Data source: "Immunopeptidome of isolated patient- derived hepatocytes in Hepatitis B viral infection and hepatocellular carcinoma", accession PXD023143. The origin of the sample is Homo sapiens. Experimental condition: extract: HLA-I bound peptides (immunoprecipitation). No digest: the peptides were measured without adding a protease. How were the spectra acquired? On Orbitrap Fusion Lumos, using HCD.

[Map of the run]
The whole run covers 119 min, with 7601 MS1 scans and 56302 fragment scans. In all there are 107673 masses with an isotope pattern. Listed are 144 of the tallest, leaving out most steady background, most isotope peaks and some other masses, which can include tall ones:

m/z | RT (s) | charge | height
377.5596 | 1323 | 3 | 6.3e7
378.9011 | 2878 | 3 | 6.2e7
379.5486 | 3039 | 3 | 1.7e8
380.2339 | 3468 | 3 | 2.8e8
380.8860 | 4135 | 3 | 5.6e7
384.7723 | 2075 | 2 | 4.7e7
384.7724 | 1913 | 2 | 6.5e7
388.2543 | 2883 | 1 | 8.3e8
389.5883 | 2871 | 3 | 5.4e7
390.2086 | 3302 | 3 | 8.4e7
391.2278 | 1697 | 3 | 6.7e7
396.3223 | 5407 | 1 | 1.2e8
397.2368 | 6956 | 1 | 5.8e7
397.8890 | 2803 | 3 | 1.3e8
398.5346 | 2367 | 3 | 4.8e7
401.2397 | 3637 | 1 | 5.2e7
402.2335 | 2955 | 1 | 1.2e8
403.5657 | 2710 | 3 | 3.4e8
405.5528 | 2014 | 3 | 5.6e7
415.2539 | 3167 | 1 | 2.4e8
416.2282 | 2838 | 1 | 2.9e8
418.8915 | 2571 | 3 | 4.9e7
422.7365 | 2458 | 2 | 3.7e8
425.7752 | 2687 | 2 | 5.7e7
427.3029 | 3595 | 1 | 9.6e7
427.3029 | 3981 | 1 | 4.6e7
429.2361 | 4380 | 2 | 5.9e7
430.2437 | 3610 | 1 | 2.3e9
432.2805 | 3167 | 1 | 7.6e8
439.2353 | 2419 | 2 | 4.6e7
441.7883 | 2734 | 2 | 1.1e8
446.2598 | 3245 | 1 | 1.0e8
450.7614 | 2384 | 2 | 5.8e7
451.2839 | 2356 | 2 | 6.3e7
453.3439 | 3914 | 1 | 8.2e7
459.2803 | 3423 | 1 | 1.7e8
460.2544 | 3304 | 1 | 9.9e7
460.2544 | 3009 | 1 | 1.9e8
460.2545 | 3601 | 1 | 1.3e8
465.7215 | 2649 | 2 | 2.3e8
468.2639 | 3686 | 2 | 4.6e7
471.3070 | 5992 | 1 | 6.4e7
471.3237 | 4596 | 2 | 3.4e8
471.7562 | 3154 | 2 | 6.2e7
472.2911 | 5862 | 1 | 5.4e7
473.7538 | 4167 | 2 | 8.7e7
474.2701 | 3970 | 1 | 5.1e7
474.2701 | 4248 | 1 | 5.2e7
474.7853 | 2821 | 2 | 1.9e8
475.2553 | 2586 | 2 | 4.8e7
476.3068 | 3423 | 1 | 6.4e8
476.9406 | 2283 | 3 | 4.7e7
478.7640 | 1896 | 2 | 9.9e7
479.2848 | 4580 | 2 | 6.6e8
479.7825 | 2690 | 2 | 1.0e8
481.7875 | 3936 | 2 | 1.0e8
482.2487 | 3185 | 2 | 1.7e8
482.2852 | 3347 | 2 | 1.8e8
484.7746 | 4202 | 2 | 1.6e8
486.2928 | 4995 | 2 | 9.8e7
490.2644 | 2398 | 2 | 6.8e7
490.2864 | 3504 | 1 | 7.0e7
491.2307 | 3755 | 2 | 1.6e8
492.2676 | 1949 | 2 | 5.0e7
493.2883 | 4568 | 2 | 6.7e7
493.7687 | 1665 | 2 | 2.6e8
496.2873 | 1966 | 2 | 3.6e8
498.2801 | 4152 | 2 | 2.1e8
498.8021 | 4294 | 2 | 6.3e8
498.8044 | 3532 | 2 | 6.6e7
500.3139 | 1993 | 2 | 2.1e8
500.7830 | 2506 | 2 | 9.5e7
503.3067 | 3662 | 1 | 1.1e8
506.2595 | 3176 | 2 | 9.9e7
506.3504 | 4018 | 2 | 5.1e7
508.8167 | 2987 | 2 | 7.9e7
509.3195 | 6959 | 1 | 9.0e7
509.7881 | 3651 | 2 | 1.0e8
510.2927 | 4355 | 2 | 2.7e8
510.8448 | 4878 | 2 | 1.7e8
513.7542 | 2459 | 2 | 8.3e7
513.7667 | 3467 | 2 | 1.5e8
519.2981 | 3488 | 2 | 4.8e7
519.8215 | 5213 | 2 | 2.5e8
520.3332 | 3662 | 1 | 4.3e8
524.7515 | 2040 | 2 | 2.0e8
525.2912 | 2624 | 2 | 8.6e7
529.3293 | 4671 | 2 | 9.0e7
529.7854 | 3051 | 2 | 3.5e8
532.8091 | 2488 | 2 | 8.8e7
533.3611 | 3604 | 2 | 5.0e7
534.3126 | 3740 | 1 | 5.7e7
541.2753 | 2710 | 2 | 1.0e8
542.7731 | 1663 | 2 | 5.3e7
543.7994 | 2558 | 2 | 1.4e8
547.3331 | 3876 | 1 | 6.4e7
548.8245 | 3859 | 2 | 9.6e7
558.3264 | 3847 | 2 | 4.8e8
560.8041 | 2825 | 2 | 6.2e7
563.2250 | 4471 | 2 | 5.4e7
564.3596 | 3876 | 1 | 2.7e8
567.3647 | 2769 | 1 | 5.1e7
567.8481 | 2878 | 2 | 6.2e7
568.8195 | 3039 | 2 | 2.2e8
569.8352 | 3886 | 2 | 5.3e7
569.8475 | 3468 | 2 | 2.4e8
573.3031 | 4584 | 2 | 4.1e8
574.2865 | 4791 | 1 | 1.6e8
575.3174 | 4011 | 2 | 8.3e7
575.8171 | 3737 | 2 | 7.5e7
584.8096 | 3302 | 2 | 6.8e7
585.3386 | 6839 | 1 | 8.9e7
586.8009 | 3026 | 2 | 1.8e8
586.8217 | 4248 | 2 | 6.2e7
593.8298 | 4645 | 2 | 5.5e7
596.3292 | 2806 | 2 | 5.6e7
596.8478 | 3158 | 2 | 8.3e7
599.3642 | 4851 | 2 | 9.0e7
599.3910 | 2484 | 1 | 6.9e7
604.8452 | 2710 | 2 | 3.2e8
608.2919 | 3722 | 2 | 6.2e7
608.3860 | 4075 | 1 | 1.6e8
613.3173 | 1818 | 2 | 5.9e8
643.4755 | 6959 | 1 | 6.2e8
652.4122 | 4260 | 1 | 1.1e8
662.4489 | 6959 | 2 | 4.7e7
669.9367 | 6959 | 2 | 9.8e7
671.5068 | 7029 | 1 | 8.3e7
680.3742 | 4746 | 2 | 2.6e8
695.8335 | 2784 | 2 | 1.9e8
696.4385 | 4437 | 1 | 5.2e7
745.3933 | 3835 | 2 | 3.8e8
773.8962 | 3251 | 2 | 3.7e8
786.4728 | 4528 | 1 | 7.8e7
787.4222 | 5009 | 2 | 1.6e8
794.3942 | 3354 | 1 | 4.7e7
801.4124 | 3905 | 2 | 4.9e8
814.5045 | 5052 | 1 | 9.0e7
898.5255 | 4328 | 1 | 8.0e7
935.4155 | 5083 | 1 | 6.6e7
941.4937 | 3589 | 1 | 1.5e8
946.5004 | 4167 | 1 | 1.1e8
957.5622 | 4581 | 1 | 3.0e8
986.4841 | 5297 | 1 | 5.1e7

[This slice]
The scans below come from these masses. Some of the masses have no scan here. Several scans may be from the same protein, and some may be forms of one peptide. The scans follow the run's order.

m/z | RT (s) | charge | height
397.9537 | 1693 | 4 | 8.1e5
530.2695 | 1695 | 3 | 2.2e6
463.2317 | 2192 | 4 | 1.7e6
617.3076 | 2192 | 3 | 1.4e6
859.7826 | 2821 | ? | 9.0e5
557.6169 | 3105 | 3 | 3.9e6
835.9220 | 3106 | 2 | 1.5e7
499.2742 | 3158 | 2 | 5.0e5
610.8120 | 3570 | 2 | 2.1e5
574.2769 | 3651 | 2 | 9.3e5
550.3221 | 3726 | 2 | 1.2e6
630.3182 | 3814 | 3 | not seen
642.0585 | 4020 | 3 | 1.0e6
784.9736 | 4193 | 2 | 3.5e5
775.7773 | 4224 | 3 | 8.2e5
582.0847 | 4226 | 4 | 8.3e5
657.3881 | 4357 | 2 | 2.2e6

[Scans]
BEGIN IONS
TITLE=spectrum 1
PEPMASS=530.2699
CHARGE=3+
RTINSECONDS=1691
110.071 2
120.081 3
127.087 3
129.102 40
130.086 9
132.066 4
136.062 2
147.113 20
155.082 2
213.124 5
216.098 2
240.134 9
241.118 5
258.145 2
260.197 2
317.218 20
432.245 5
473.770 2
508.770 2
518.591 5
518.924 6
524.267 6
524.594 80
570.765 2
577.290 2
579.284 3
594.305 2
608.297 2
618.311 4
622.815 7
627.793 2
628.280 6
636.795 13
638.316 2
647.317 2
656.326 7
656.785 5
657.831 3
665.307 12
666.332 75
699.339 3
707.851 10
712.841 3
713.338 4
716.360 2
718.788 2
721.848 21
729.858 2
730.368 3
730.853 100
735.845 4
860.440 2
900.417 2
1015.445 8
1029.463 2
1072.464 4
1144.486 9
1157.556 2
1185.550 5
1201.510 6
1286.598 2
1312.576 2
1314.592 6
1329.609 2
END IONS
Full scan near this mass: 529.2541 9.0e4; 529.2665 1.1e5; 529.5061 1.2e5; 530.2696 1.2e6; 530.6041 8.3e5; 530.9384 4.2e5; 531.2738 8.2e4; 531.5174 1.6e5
What each peak is: 147.113 -> y1 +K | 260.197 -> y2 +L | 317.218 -> y3 +G | 432.245 -> y4 +D | 618.311 -> y6 +GE | 860.440 -> y8 +EL | 508.770 -> y9++ +R | 594.305 -> y11++ +NG | 622.815 -> y12++ +G | 666.332 -> y13++ +S | 730.853 -> y14++ +E | 258.145 -> b2 +KE | 1157.556 -> b11 | 579.284 -> b11++ | 636.795 -> b12++ +D | 1329.609 -> b13 +G | 665.307 -> b13++ | 721.848 -> b14++ +L | 129.102 -> y1-H2O | 130.086 -> y1-NH3 | 240.134 -> b2-H2O | 241.118 -> b2-NH3 | 570.765 -> b11-NH3++ | 627.793 -> b12-H2O++ | 628.280 -> b12-NH3++ | 1312.576 -> b13-NH3 | 712.841 -> b14-H2O++ | 713.338 -> b14-NH3++ | 524.267 -> precursor-H2O+++ | 524.594 -> precursor-NH3+++
Matches:
1. KESGNGRELGEDGLK, 99%
Protein: Aldehyde dehydrogenase X, mitochondrial (ALDH1B1, P30837)

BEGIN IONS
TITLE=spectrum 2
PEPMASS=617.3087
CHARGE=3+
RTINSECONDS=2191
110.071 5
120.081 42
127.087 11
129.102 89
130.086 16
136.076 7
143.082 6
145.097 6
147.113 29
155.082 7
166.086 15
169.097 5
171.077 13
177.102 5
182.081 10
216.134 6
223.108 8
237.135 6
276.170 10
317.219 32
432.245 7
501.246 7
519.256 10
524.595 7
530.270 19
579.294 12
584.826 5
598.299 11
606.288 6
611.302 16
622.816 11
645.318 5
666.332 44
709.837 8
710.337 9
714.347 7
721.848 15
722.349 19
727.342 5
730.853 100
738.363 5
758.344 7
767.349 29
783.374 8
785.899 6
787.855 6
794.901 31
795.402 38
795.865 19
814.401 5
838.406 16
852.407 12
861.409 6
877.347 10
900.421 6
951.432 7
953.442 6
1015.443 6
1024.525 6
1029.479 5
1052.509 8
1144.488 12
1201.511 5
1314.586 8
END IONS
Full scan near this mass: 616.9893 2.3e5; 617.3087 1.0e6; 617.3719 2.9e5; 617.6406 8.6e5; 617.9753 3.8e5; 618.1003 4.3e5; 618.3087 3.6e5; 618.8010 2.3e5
Against scan 1, the neutral mass is about 261.12 Da heavier. The peaks in common include that scan's y1, y3, y4, y12++, y13++ and y14++. Moved by the same mass, divided by the ion's charge: that scan's b2 to 519.256 (b5 here), b11++ to 709.837 (b14++ here), b12++ to 767.349 (b15++ here), b13++ to 795.865 (b16++ here), b14++ to 852.407 (b17++ here).
What each peak is: 147.113 -> y1 +K | 317.219 -> y3 +GL | 432.245 -> y4 +D | 622.816 -> y12++ | 666.332 -> y13++ +S | 730.853 -> y14++ +E | 794.901 -> y15++ +K | 530.270 -> y15+++ | 579.294 -> y16+++ +F | 598.299 -> y17+++ +G | 519.256 -> b5 | 606.288 -> b6 +S | 645.318 -> b13++ | 709.837 -> b14++ +E | 767.349 -> b15++ +D | 795.865 -> b16++ +G | 852.407 -> b17++ +L | 129.102 -> y1-H2O | 130.086 -> y1-NH3 | 721.848 -> y14-H2O++ | 785.899 -> y15-H2O++ | 501.246 -> b5-H2O | 758.344 -> b15-H2O++ | 611.302 -> precursor-H2O+++ | 276.170 -> FK internal | 120.081 -> imm(F) | 710.337 -> b14++ isotope | 722.349 -> y14-H2O++ isotope | 795.402 -> y15++ isotope
Matches:
1. GGFKESGNGRELGEDGLK, 99%
Protein: Aldehyde dehydrogenase X, mitochondrial (ALDH1B1, P30837)

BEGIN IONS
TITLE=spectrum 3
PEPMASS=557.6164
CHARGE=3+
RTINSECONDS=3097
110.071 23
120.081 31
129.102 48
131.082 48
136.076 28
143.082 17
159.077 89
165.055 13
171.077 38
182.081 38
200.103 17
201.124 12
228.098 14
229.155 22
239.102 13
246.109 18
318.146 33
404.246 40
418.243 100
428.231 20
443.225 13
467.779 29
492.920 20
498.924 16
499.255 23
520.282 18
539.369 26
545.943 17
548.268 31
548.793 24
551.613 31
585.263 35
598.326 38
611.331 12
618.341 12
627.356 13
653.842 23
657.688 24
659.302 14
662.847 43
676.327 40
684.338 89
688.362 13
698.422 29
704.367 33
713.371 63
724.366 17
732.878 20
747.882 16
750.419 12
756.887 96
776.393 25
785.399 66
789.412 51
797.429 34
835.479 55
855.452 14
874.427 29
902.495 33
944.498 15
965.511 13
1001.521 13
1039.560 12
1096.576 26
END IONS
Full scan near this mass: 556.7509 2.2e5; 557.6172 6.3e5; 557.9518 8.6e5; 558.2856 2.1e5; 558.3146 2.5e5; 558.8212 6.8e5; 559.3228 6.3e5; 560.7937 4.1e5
What each peak is: 548.268 -> y6 | 676.327 -> y7 +Q | 789.412 -> y8 +I | 902.495 -> y9 +L | 1039.560 -> y10 +H | 520.282 -> y10++ | 1096.576 -> y11 +G | 548.793 -> y11++ | 598.326 -> y12++ +V | 662.847 -> y13++ +E | 713.371 -> y14++ +T | 756.887 -> y15++ +S | 785.399 -> y16++ +G | 159.077 -> b2 +TG | 246.109 -> b3 +S | 659.302 -> y7-NH3 | 653.842 -> y13-H2O++ | 704.367 -> y14-H2O++ | 747.882 -> y15-H2O++ | 776.393 -> y16-H2O++ | 228.098 -> b3-H2O | 131.082 -> a2 | 551.613 -> precursor-H2O+++ | 143.082 -> AA internal | 200.103 -> AAG internal | 110.071 -> imm(H)
Matches:
1. TGSTEVGHLIQKAAGDS, 99%
Protein: Aldehyde dehydrogenase X, mitochondrial (ALDH1B1, P30837)

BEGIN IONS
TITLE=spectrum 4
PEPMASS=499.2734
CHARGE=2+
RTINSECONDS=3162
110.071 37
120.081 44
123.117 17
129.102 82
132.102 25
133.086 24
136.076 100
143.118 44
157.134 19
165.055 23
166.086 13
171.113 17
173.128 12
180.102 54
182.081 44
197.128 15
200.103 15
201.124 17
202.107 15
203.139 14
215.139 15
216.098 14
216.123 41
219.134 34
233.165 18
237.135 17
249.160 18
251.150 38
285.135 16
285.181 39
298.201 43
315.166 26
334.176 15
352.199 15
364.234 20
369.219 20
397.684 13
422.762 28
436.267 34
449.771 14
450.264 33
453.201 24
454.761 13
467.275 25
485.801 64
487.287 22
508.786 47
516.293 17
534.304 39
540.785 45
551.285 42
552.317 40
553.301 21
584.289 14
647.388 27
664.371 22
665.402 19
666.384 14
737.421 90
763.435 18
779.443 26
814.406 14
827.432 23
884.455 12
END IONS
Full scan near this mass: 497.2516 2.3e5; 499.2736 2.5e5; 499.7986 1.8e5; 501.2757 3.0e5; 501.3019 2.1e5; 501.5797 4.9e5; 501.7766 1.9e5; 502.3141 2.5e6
What each peak is: 553.301 -> y5 | 666.384 -> y6 +I | 737.421 -> y7 +A | 369.219 -> y7++ | 884.455 -> y8 +M(ox) | 129.102 -> y1-H2O | 197.128 -> b2-CH4SO | 467.275 -> precursor-CH4SO++ | 120.081 -> imm(F)
Matches:
1. LM(ox)AISATFK, 90%
Protein: ER membrane protein complex subunit 4 (EMC4, Q5J8M3)

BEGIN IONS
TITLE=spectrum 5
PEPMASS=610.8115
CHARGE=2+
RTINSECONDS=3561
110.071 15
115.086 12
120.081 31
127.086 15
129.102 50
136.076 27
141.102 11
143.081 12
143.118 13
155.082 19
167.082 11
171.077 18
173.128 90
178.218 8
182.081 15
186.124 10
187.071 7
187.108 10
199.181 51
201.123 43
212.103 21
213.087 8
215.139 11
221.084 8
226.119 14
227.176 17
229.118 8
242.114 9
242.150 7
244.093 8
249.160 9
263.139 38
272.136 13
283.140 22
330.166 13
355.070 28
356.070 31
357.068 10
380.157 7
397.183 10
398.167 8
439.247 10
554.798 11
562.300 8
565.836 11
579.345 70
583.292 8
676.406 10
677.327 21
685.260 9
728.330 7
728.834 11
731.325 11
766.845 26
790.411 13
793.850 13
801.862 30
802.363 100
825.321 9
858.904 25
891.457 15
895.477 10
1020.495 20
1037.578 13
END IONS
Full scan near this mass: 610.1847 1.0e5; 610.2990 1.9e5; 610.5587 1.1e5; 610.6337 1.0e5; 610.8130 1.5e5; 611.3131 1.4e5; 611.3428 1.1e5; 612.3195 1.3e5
What each peak is: 263.139 -> y2 +PF | 562.300 -> y5 +NGK | 677.327 -> y6 +D | 790.411 -> y7 +L | 891.457 -> y8 +T | 1020.495 -> y9 +E | 201.123 -> b2 +SL | 330.166 -> b3 +E | 173.128 -> a2 | 120.081 -> imm(F)
Matches:
1. SLETLDNGKPF, 99%
Protein: Aldehyde dehydrogenase X, mitochondrial (ALDH1B1, P30837)

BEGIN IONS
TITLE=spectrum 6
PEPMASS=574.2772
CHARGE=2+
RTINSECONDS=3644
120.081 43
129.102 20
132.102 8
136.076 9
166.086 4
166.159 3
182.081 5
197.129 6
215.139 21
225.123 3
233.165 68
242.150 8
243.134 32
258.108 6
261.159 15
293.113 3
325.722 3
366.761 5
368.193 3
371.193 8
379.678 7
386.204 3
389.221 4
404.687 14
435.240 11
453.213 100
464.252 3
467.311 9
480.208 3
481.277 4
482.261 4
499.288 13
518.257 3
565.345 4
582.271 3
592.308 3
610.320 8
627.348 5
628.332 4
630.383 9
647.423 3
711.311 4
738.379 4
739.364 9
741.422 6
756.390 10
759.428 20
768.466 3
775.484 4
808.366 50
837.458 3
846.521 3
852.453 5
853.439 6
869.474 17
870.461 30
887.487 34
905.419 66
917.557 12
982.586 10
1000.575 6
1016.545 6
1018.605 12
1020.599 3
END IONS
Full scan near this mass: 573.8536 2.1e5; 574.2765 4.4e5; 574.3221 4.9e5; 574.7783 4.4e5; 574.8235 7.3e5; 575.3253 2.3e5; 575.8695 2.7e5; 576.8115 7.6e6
What each peak is: 166.086 -> y1 +F | 582.271 -> y4 +RME | 711.311 -> y5 +E | 808.366 -> y6 +P | 404.687 -> y6++ | 905.419 -> y7 +P | 453.213 -> y7++ | 243.134 -> b2 +IE | 225.123 -> b2-H2O | 215.139 -> a2 | 120.081 -> imm(F)
Matches:
1. IEPPERMEF, 99%
Protein: ER membrane protein complex subunit 4 (EMC4, Q5J8M3)
Further peaks fit a co-eluting peptide: FLQEKLQEI, charge 2, m/z 574.32; its peaks: 132.102 -> y1 | 261.159 -> b2 | 389.221 -> b3 | 630.383 -> y5 | 759.428 -> y6 | 887.487 -> y7 | 1016.545 -> b8

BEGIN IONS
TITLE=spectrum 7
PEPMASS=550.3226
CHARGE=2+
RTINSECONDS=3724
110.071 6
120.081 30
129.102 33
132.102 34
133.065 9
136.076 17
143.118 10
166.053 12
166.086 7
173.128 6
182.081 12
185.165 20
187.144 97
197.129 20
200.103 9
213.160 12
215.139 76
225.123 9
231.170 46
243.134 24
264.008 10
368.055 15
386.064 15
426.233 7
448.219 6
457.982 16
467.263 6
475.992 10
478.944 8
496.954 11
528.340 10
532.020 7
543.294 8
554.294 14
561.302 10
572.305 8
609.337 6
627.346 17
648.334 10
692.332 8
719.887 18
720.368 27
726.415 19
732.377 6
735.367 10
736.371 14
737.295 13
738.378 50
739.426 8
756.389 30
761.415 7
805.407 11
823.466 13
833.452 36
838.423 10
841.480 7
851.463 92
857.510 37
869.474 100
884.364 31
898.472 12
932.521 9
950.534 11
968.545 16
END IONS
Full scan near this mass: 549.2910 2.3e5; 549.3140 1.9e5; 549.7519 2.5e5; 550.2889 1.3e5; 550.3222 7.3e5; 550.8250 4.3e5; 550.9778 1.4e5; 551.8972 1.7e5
What each peak is: 132.102 -> y1 +L | 231.170 -> y2 +V | 528.340 -> y5 +PSI | 857.510 -> y9 | 243.134 -> b2 +EL | 572.305 -> b6 | 756.389 -> b8 +PS | 869.474 -> b9 +I | 968.545 -> b10 +V | 213.160 -> y2-H2O | 225.123 -> b2-H2O | 467.263 -> b5-H2O | 554.294 -> b6-H2O | 738.378 -> b8-H2O | 851.463 -> b9-H2O | 426.233 -> b9-H2O++ | 950.534 -> b10-H2O | 215.139 -> a2 | 841.480 -> a9
Matches:
1. ELGGKSPSIVL, 99%
Protein: Aldehyde dehydrogenase X, mitochondrial (ALDH1B1, P30837)

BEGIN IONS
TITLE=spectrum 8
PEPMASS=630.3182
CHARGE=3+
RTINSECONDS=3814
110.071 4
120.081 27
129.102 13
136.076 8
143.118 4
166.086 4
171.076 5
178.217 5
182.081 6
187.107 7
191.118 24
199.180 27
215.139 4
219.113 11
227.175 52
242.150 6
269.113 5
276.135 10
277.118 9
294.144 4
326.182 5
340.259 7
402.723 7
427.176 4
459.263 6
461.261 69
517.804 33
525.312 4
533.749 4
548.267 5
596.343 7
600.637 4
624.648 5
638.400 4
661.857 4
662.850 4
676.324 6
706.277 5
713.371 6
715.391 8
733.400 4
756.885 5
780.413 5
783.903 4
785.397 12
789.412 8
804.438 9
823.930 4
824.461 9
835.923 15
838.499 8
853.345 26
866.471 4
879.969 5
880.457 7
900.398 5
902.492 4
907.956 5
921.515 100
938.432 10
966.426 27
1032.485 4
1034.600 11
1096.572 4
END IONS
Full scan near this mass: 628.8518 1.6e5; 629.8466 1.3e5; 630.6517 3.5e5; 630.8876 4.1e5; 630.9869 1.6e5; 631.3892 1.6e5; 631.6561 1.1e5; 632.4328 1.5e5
Relative to scan 3, this peptide measures about 218.11 Da heavier. Shared peaks include scan 3's y7, y8, y9, y11, y13++, y14++, y15++ and y16++.
What each peak is: 548.267 -> y6 | 676.324 -> y7 +Q | 789.412 -> y8 +I | 902.492 -> y9 +L | 1096.572 -> y11 +GH | 662.850 -> y13++ +EV | 713.371 -> y14++ +T | 756.885 -> y15++ +S | 785.397 -> y16++ +G | 835.923 -> y17++ +T | 219.113 -> b2 +AF | 191.118 -> a2 | 624.648 -> precursor-NH3+++ | 110.071 -> imm(H) | 120.081 -> imm(F)
Matches:
1. AFTGSTEVGHLIQKAAGDS, 99%
Protein: Aldehyde dehydrogenase X, mitochondrial (ALDH1B1, P30837)

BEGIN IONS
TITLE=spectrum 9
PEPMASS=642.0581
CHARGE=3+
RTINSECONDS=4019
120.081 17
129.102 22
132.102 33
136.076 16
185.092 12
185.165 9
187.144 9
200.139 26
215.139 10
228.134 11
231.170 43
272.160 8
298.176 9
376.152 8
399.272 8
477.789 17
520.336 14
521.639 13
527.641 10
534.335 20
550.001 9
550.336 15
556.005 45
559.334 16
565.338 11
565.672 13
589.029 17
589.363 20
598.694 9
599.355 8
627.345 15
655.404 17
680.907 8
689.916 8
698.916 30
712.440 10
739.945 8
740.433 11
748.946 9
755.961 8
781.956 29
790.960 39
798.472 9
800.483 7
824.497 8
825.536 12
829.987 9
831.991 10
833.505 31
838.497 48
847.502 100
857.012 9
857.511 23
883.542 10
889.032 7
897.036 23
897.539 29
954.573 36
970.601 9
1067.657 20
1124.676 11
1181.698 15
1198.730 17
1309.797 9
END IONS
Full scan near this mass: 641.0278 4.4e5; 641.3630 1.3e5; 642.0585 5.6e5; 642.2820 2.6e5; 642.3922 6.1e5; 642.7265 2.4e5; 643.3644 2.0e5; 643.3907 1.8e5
Relative to scan 7, this peptide measures about 824.52 Da heavier. The peaks in common include that scan's y1, y2 and y9. Moved by the same mass: scan 7's b2 to 1067.657 (b9 here).
What each peak is: 132.102 -> y1 +L | 231.170 -> y2 +V | 800.483 -> y8 | 857.511 -> y9 +G | 970.601 -> y10 +L | 228.134 -> b2 +NL | 712.440 -> b6 | 825.536 -> b7 +L | 954.573 -> b8 +E | 477.789 -> b8++ | 1067.657 -> b9 +L | 534.335 -> b9++ | 1124.676 -> b10 +G | 1181.698 -> b11 +G | 1309.797 -> b12 +K | 655.404 -> b12++ | 698.916 -> b13++ +S | 790.960 -> b15++ +PS | 847.502 -> b16++ +I | 897.036 -> b17++ +V | 689.916 -> b13-H2O++ | 781.956 -> b15-H2O++ | 838.497 -> b16-H2O++ | 200.139 -> a2 | 185.092 -> SP internal | 187.144 -> TL-CO internal | 215.139 -> TL internal | 298.176 -> PSI internal | 897.539 -> b17++ isotope
Matches:
1. NLKRVTLELGGKSPSIVL, 99%
Protein: Aldehyde dehydrogenase X, mitochondrial (ALDH1B1, P30837)

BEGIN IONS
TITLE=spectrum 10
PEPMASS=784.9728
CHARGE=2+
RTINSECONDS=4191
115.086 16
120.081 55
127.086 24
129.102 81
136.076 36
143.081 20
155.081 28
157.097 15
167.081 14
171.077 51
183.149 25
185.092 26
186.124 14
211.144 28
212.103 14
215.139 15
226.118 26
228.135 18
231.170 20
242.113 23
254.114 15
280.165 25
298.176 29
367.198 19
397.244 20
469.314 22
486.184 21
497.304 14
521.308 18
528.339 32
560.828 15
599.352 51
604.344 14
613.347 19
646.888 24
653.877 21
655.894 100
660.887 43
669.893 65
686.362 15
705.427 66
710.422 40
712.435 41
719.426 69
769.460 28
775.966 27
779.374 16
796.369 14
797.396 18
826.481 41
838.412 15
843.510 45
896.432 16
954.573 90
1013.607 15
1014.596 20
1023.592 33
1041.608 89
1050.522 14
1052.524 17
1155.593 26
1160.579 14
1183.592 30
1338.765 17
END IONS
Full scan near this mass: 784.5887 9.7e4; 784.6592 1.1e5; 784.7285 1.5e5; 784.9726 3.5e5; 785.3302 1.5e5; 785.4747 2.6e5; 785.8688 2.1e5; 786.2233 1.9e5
Against scan 9, this peptide measures about 355.22 Da lighter. Shared peaks include that scan's y2. Moved by the same mass: that scan's b8 to 599.352 (b5 here), b9 to 712.435 (b6 here), b10 to 769.460 (b7 here), b11 to 826.481 (b8 here), b12 to 954.573 (b9 here).
What each peak is: 231.170 -> y2 +VL | 528.339 -> y5 +PSI | 599.352 -> b5 | 712.435 -> b6 +L | 769.460 -> b7 +G | 826.481 -> b8 +G | 954.573 -> b9 +K | 1041.608 -> b10 +S | 521.308 -> b10++ | 613.347 -> b12++ +PS | 1338.765 -> b13 +I | 669.893 -> b13++ | 719.426 -> b14++ +V | 1023.592 -> b10-H2O | 560.828 -> b11-H2O++ | 604.344 -> b12-H2O++ | 660.887 -> b13-H2O++ | 710.422 -> b14-H2O++ | 1013.607 -> a10 | 775.966 -> precursor-H2O++ | 228.135 -> LGG internal | 280.165 -> PSI-H2O internal | 298.176 -> PSI internal | 397.244 -> PSIV internal
Matches:
1. RVTLELGGKSPSIVL, 99%
Protein: Aldehyde dehydrogenase X, mitochondrial (ALDH1B1, P30837)

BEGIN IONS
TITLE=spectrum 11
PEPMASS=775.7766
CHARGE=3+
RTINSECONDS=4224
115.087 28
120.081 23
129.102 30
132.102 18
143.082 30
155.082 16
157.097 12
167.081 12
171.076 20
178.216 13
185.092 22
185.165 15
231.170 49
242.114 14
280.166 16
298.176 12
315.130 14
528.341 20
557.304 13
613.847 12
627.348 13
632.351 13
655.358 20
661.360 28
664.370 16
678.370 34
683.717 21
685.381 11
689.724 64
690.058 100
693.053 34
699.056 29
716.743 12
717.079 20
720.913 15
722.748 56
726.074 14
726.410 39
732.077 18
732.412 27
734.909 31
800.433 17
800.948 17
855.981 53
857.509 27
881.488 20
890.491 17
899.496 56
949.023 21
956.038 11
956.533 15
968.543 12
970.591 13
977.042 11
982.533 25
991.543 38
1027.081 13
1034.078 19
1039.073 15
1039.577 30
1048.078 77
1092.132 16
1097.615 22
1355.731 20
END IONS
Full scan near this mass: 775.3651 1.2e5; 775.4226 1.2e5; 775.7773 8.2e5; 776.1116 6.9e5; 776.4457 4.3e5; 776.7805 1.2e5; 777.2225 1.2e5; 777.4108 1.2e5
Against scan 9, this peptide measures about 401.16 Da heavier. Recurring here: that scan's y1, y2, y9 and y10. Shifted by that mass, divided by the ion's charge: that scan's b8 to 1355.731 (b13 here), b8++ to 678.370 (b13++ here), b9++ to 734.909 (b14++ here), b12++ to 855.981 (b17++ here), b13++ to 899.496 (b18++ here).
What each peak is: 132.102 -> y1 +L | 231.170 -> y2 +V | 528.341 -> y5 +PSI | 857.509 -> y9 | 970.591 -> y10 +L | 1092.132 -> y21++ | 143.082 -> b2 +AA | 315.130 -> b4 +GD | 557.304 -> b11++ | 613.847 -> b12++ +L | 1355.731 -> b13 +E | 678.370 -> b13++ | 734.909 -> b14++ +L | 855.981 -> b17++ +GGK | 899.496 -> b18++ +S | 991.543 -> b20++ +PS | 1048.078 -> b21++ +I | 1097.615 -> b22++ +V | 890.491 -> b18-H2O++ | 982.533 -> b20-H2O++ | 1039.073 -> b21-H2O++ | 1039.577 -> b21-NH3++ | 115.087 -> a2 | 157.097 -> SP-CO internal | 167.081 -> SP-H2O internal | 185.092 -> SP internal | 280.166 -> PSI-H2O internal | 298.176 -> PSI internal
Matches:
1. AAGDSNLKRVTLELGGKSPSIVL, 99%
Protein: Aldehyde dehydrogenase X, mitochondrial (ALDH1B1, P30837)

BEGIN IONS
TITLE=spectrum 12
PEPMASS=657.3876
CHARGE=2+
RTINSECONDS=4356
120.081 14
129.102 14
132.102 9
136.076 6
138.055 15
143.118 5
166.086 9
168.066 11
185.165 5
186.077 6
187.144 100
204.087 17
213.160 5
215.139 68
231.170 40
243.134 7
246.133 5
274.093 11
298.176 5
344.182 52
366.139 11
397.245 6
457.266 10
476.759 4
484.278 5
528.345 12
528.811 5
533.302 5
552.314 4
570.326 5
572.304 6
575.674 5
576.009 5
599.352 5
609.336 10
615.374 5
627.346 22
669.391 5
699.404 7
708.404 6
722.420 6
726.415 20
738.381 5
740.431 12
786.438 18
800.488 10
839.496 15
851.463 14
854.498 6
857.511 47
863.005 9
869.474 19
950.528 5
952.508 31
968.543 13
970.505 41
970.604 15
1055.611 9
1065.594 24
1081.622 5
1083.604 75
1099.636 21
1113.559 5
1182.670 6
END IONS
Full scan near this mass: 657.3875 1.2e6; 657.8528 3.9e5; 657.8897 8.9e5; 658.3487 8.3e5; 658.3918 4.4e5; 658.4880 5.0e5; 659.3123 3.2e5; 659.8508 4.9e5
Against scan 7, the neutral mass is about 214.13 Da heavier. Recurring here: that scan's y1, y2, y5 and y9. Shifted by that mass: scan 7's b2 to 457.266 (b4 here), b6 to 786.438 (b8 here), b9 to 1083.604 (b11 here), b10 to 1182.670 (b12 here).
What each peak is: 132.102 -> y1 +L | 231.170 -> y2 +V | 528.345 -> y5 +PSI | 615.374 -> y6 +S | 800.488 -> y8 +GK | 857.511 -> y9 +G | 1099.636 -> y11 +EL | 215.139 -> b2 +TL | 344.182 -> b3 +E | 457.266 -> b4 +L | 699.404 -> b7 +GGK | 786.438 -> b8 +S | 1083.604 -> b11 +PSI | 1182.670 -> b12 +V | 213.160 -> y2-H2O | 839.496 -> y9-H2O | 1081.622 -> y11-H2O | 952.508 -> b10-H2O | 476.759 -> b10-H2O++ | 1065.594 -> b11-H2O | 533.302 -> b11-H2O++ | 187.144 -> a2 | 1055.611 -> a11 | 243.134 -> LE internal | 298.176 -> PSI internal | 397.245 -> PSIV internal
Matches:
1. TLELGGKSPSIVL, 99%
Protein: Aldehyde dehydrogenase X, mitochondrial (ALDH1B1, P30837)

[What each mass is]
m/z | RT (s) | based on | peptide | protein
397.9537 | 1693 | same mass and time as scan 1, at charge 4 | KESGNGRELGEDGLK | ALDH1B1
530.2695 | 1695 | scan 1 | KESGNGRELGEDGLK | ALDH1B1
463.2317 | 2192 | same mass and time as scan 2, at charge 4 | GGFKESGNGRELGEDGLK | ALDH1B1
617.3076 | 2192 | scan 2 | GGFKESGNGRELGEDGLK | ALDH1B1
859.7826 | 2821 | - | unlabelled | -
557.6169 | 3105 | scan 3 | TGSTEVGHLIQKAAGDS | ALDH1B1
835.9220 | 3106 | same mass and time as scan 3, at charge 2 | TGSTEVGHLIQKAAGDS | ALDH1B1
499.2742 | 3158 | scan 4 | LM(ox)AISATFK | EMC4
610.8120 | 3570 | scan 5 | SLETLDNGKPF | ALDH1B1
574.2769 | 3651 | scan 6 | IEPPERMEF | EMC4
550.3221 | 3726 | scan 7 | ELGGKSPSIVL | ALDH1B1
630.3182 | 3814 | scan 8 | AFTGSTEVGHLIQKAAGDS | ALDH1B1
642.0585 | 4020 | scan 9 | NLKRVTLELGGKSPSIVL | ALDH1B1
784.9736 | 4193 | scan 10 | RVTLELGGKSPSIVL | ALDH1B1
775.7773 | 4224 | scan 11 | AAGDSNLKRVTLELGGKSPSIVL | ALDH1B1
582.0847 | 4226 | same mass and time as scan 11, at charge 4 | AAGDSNLKRVTLELGGKSPSIVL | ALDH1B1
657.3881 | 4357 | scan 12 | TLELGGKSPSIVL | ALDH1B1

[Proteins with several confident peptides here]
- Scans 1, 2, 3, 5, 7, 8, 9, 10, 11 and 12: 10 peptides of Aldehyde dehydrogenase X, mitochondrial (ALDH1B1, P30837). These scans cover residues 121-131, 259-295 and 483-500 of its 517 residues.
- Scans 4 and 6: 2 peptides of ER membrane protein complex subunit 4 (EMC4, Q5J8M3). These scans cover residues 113-121 and 168-176 of its 183 residues.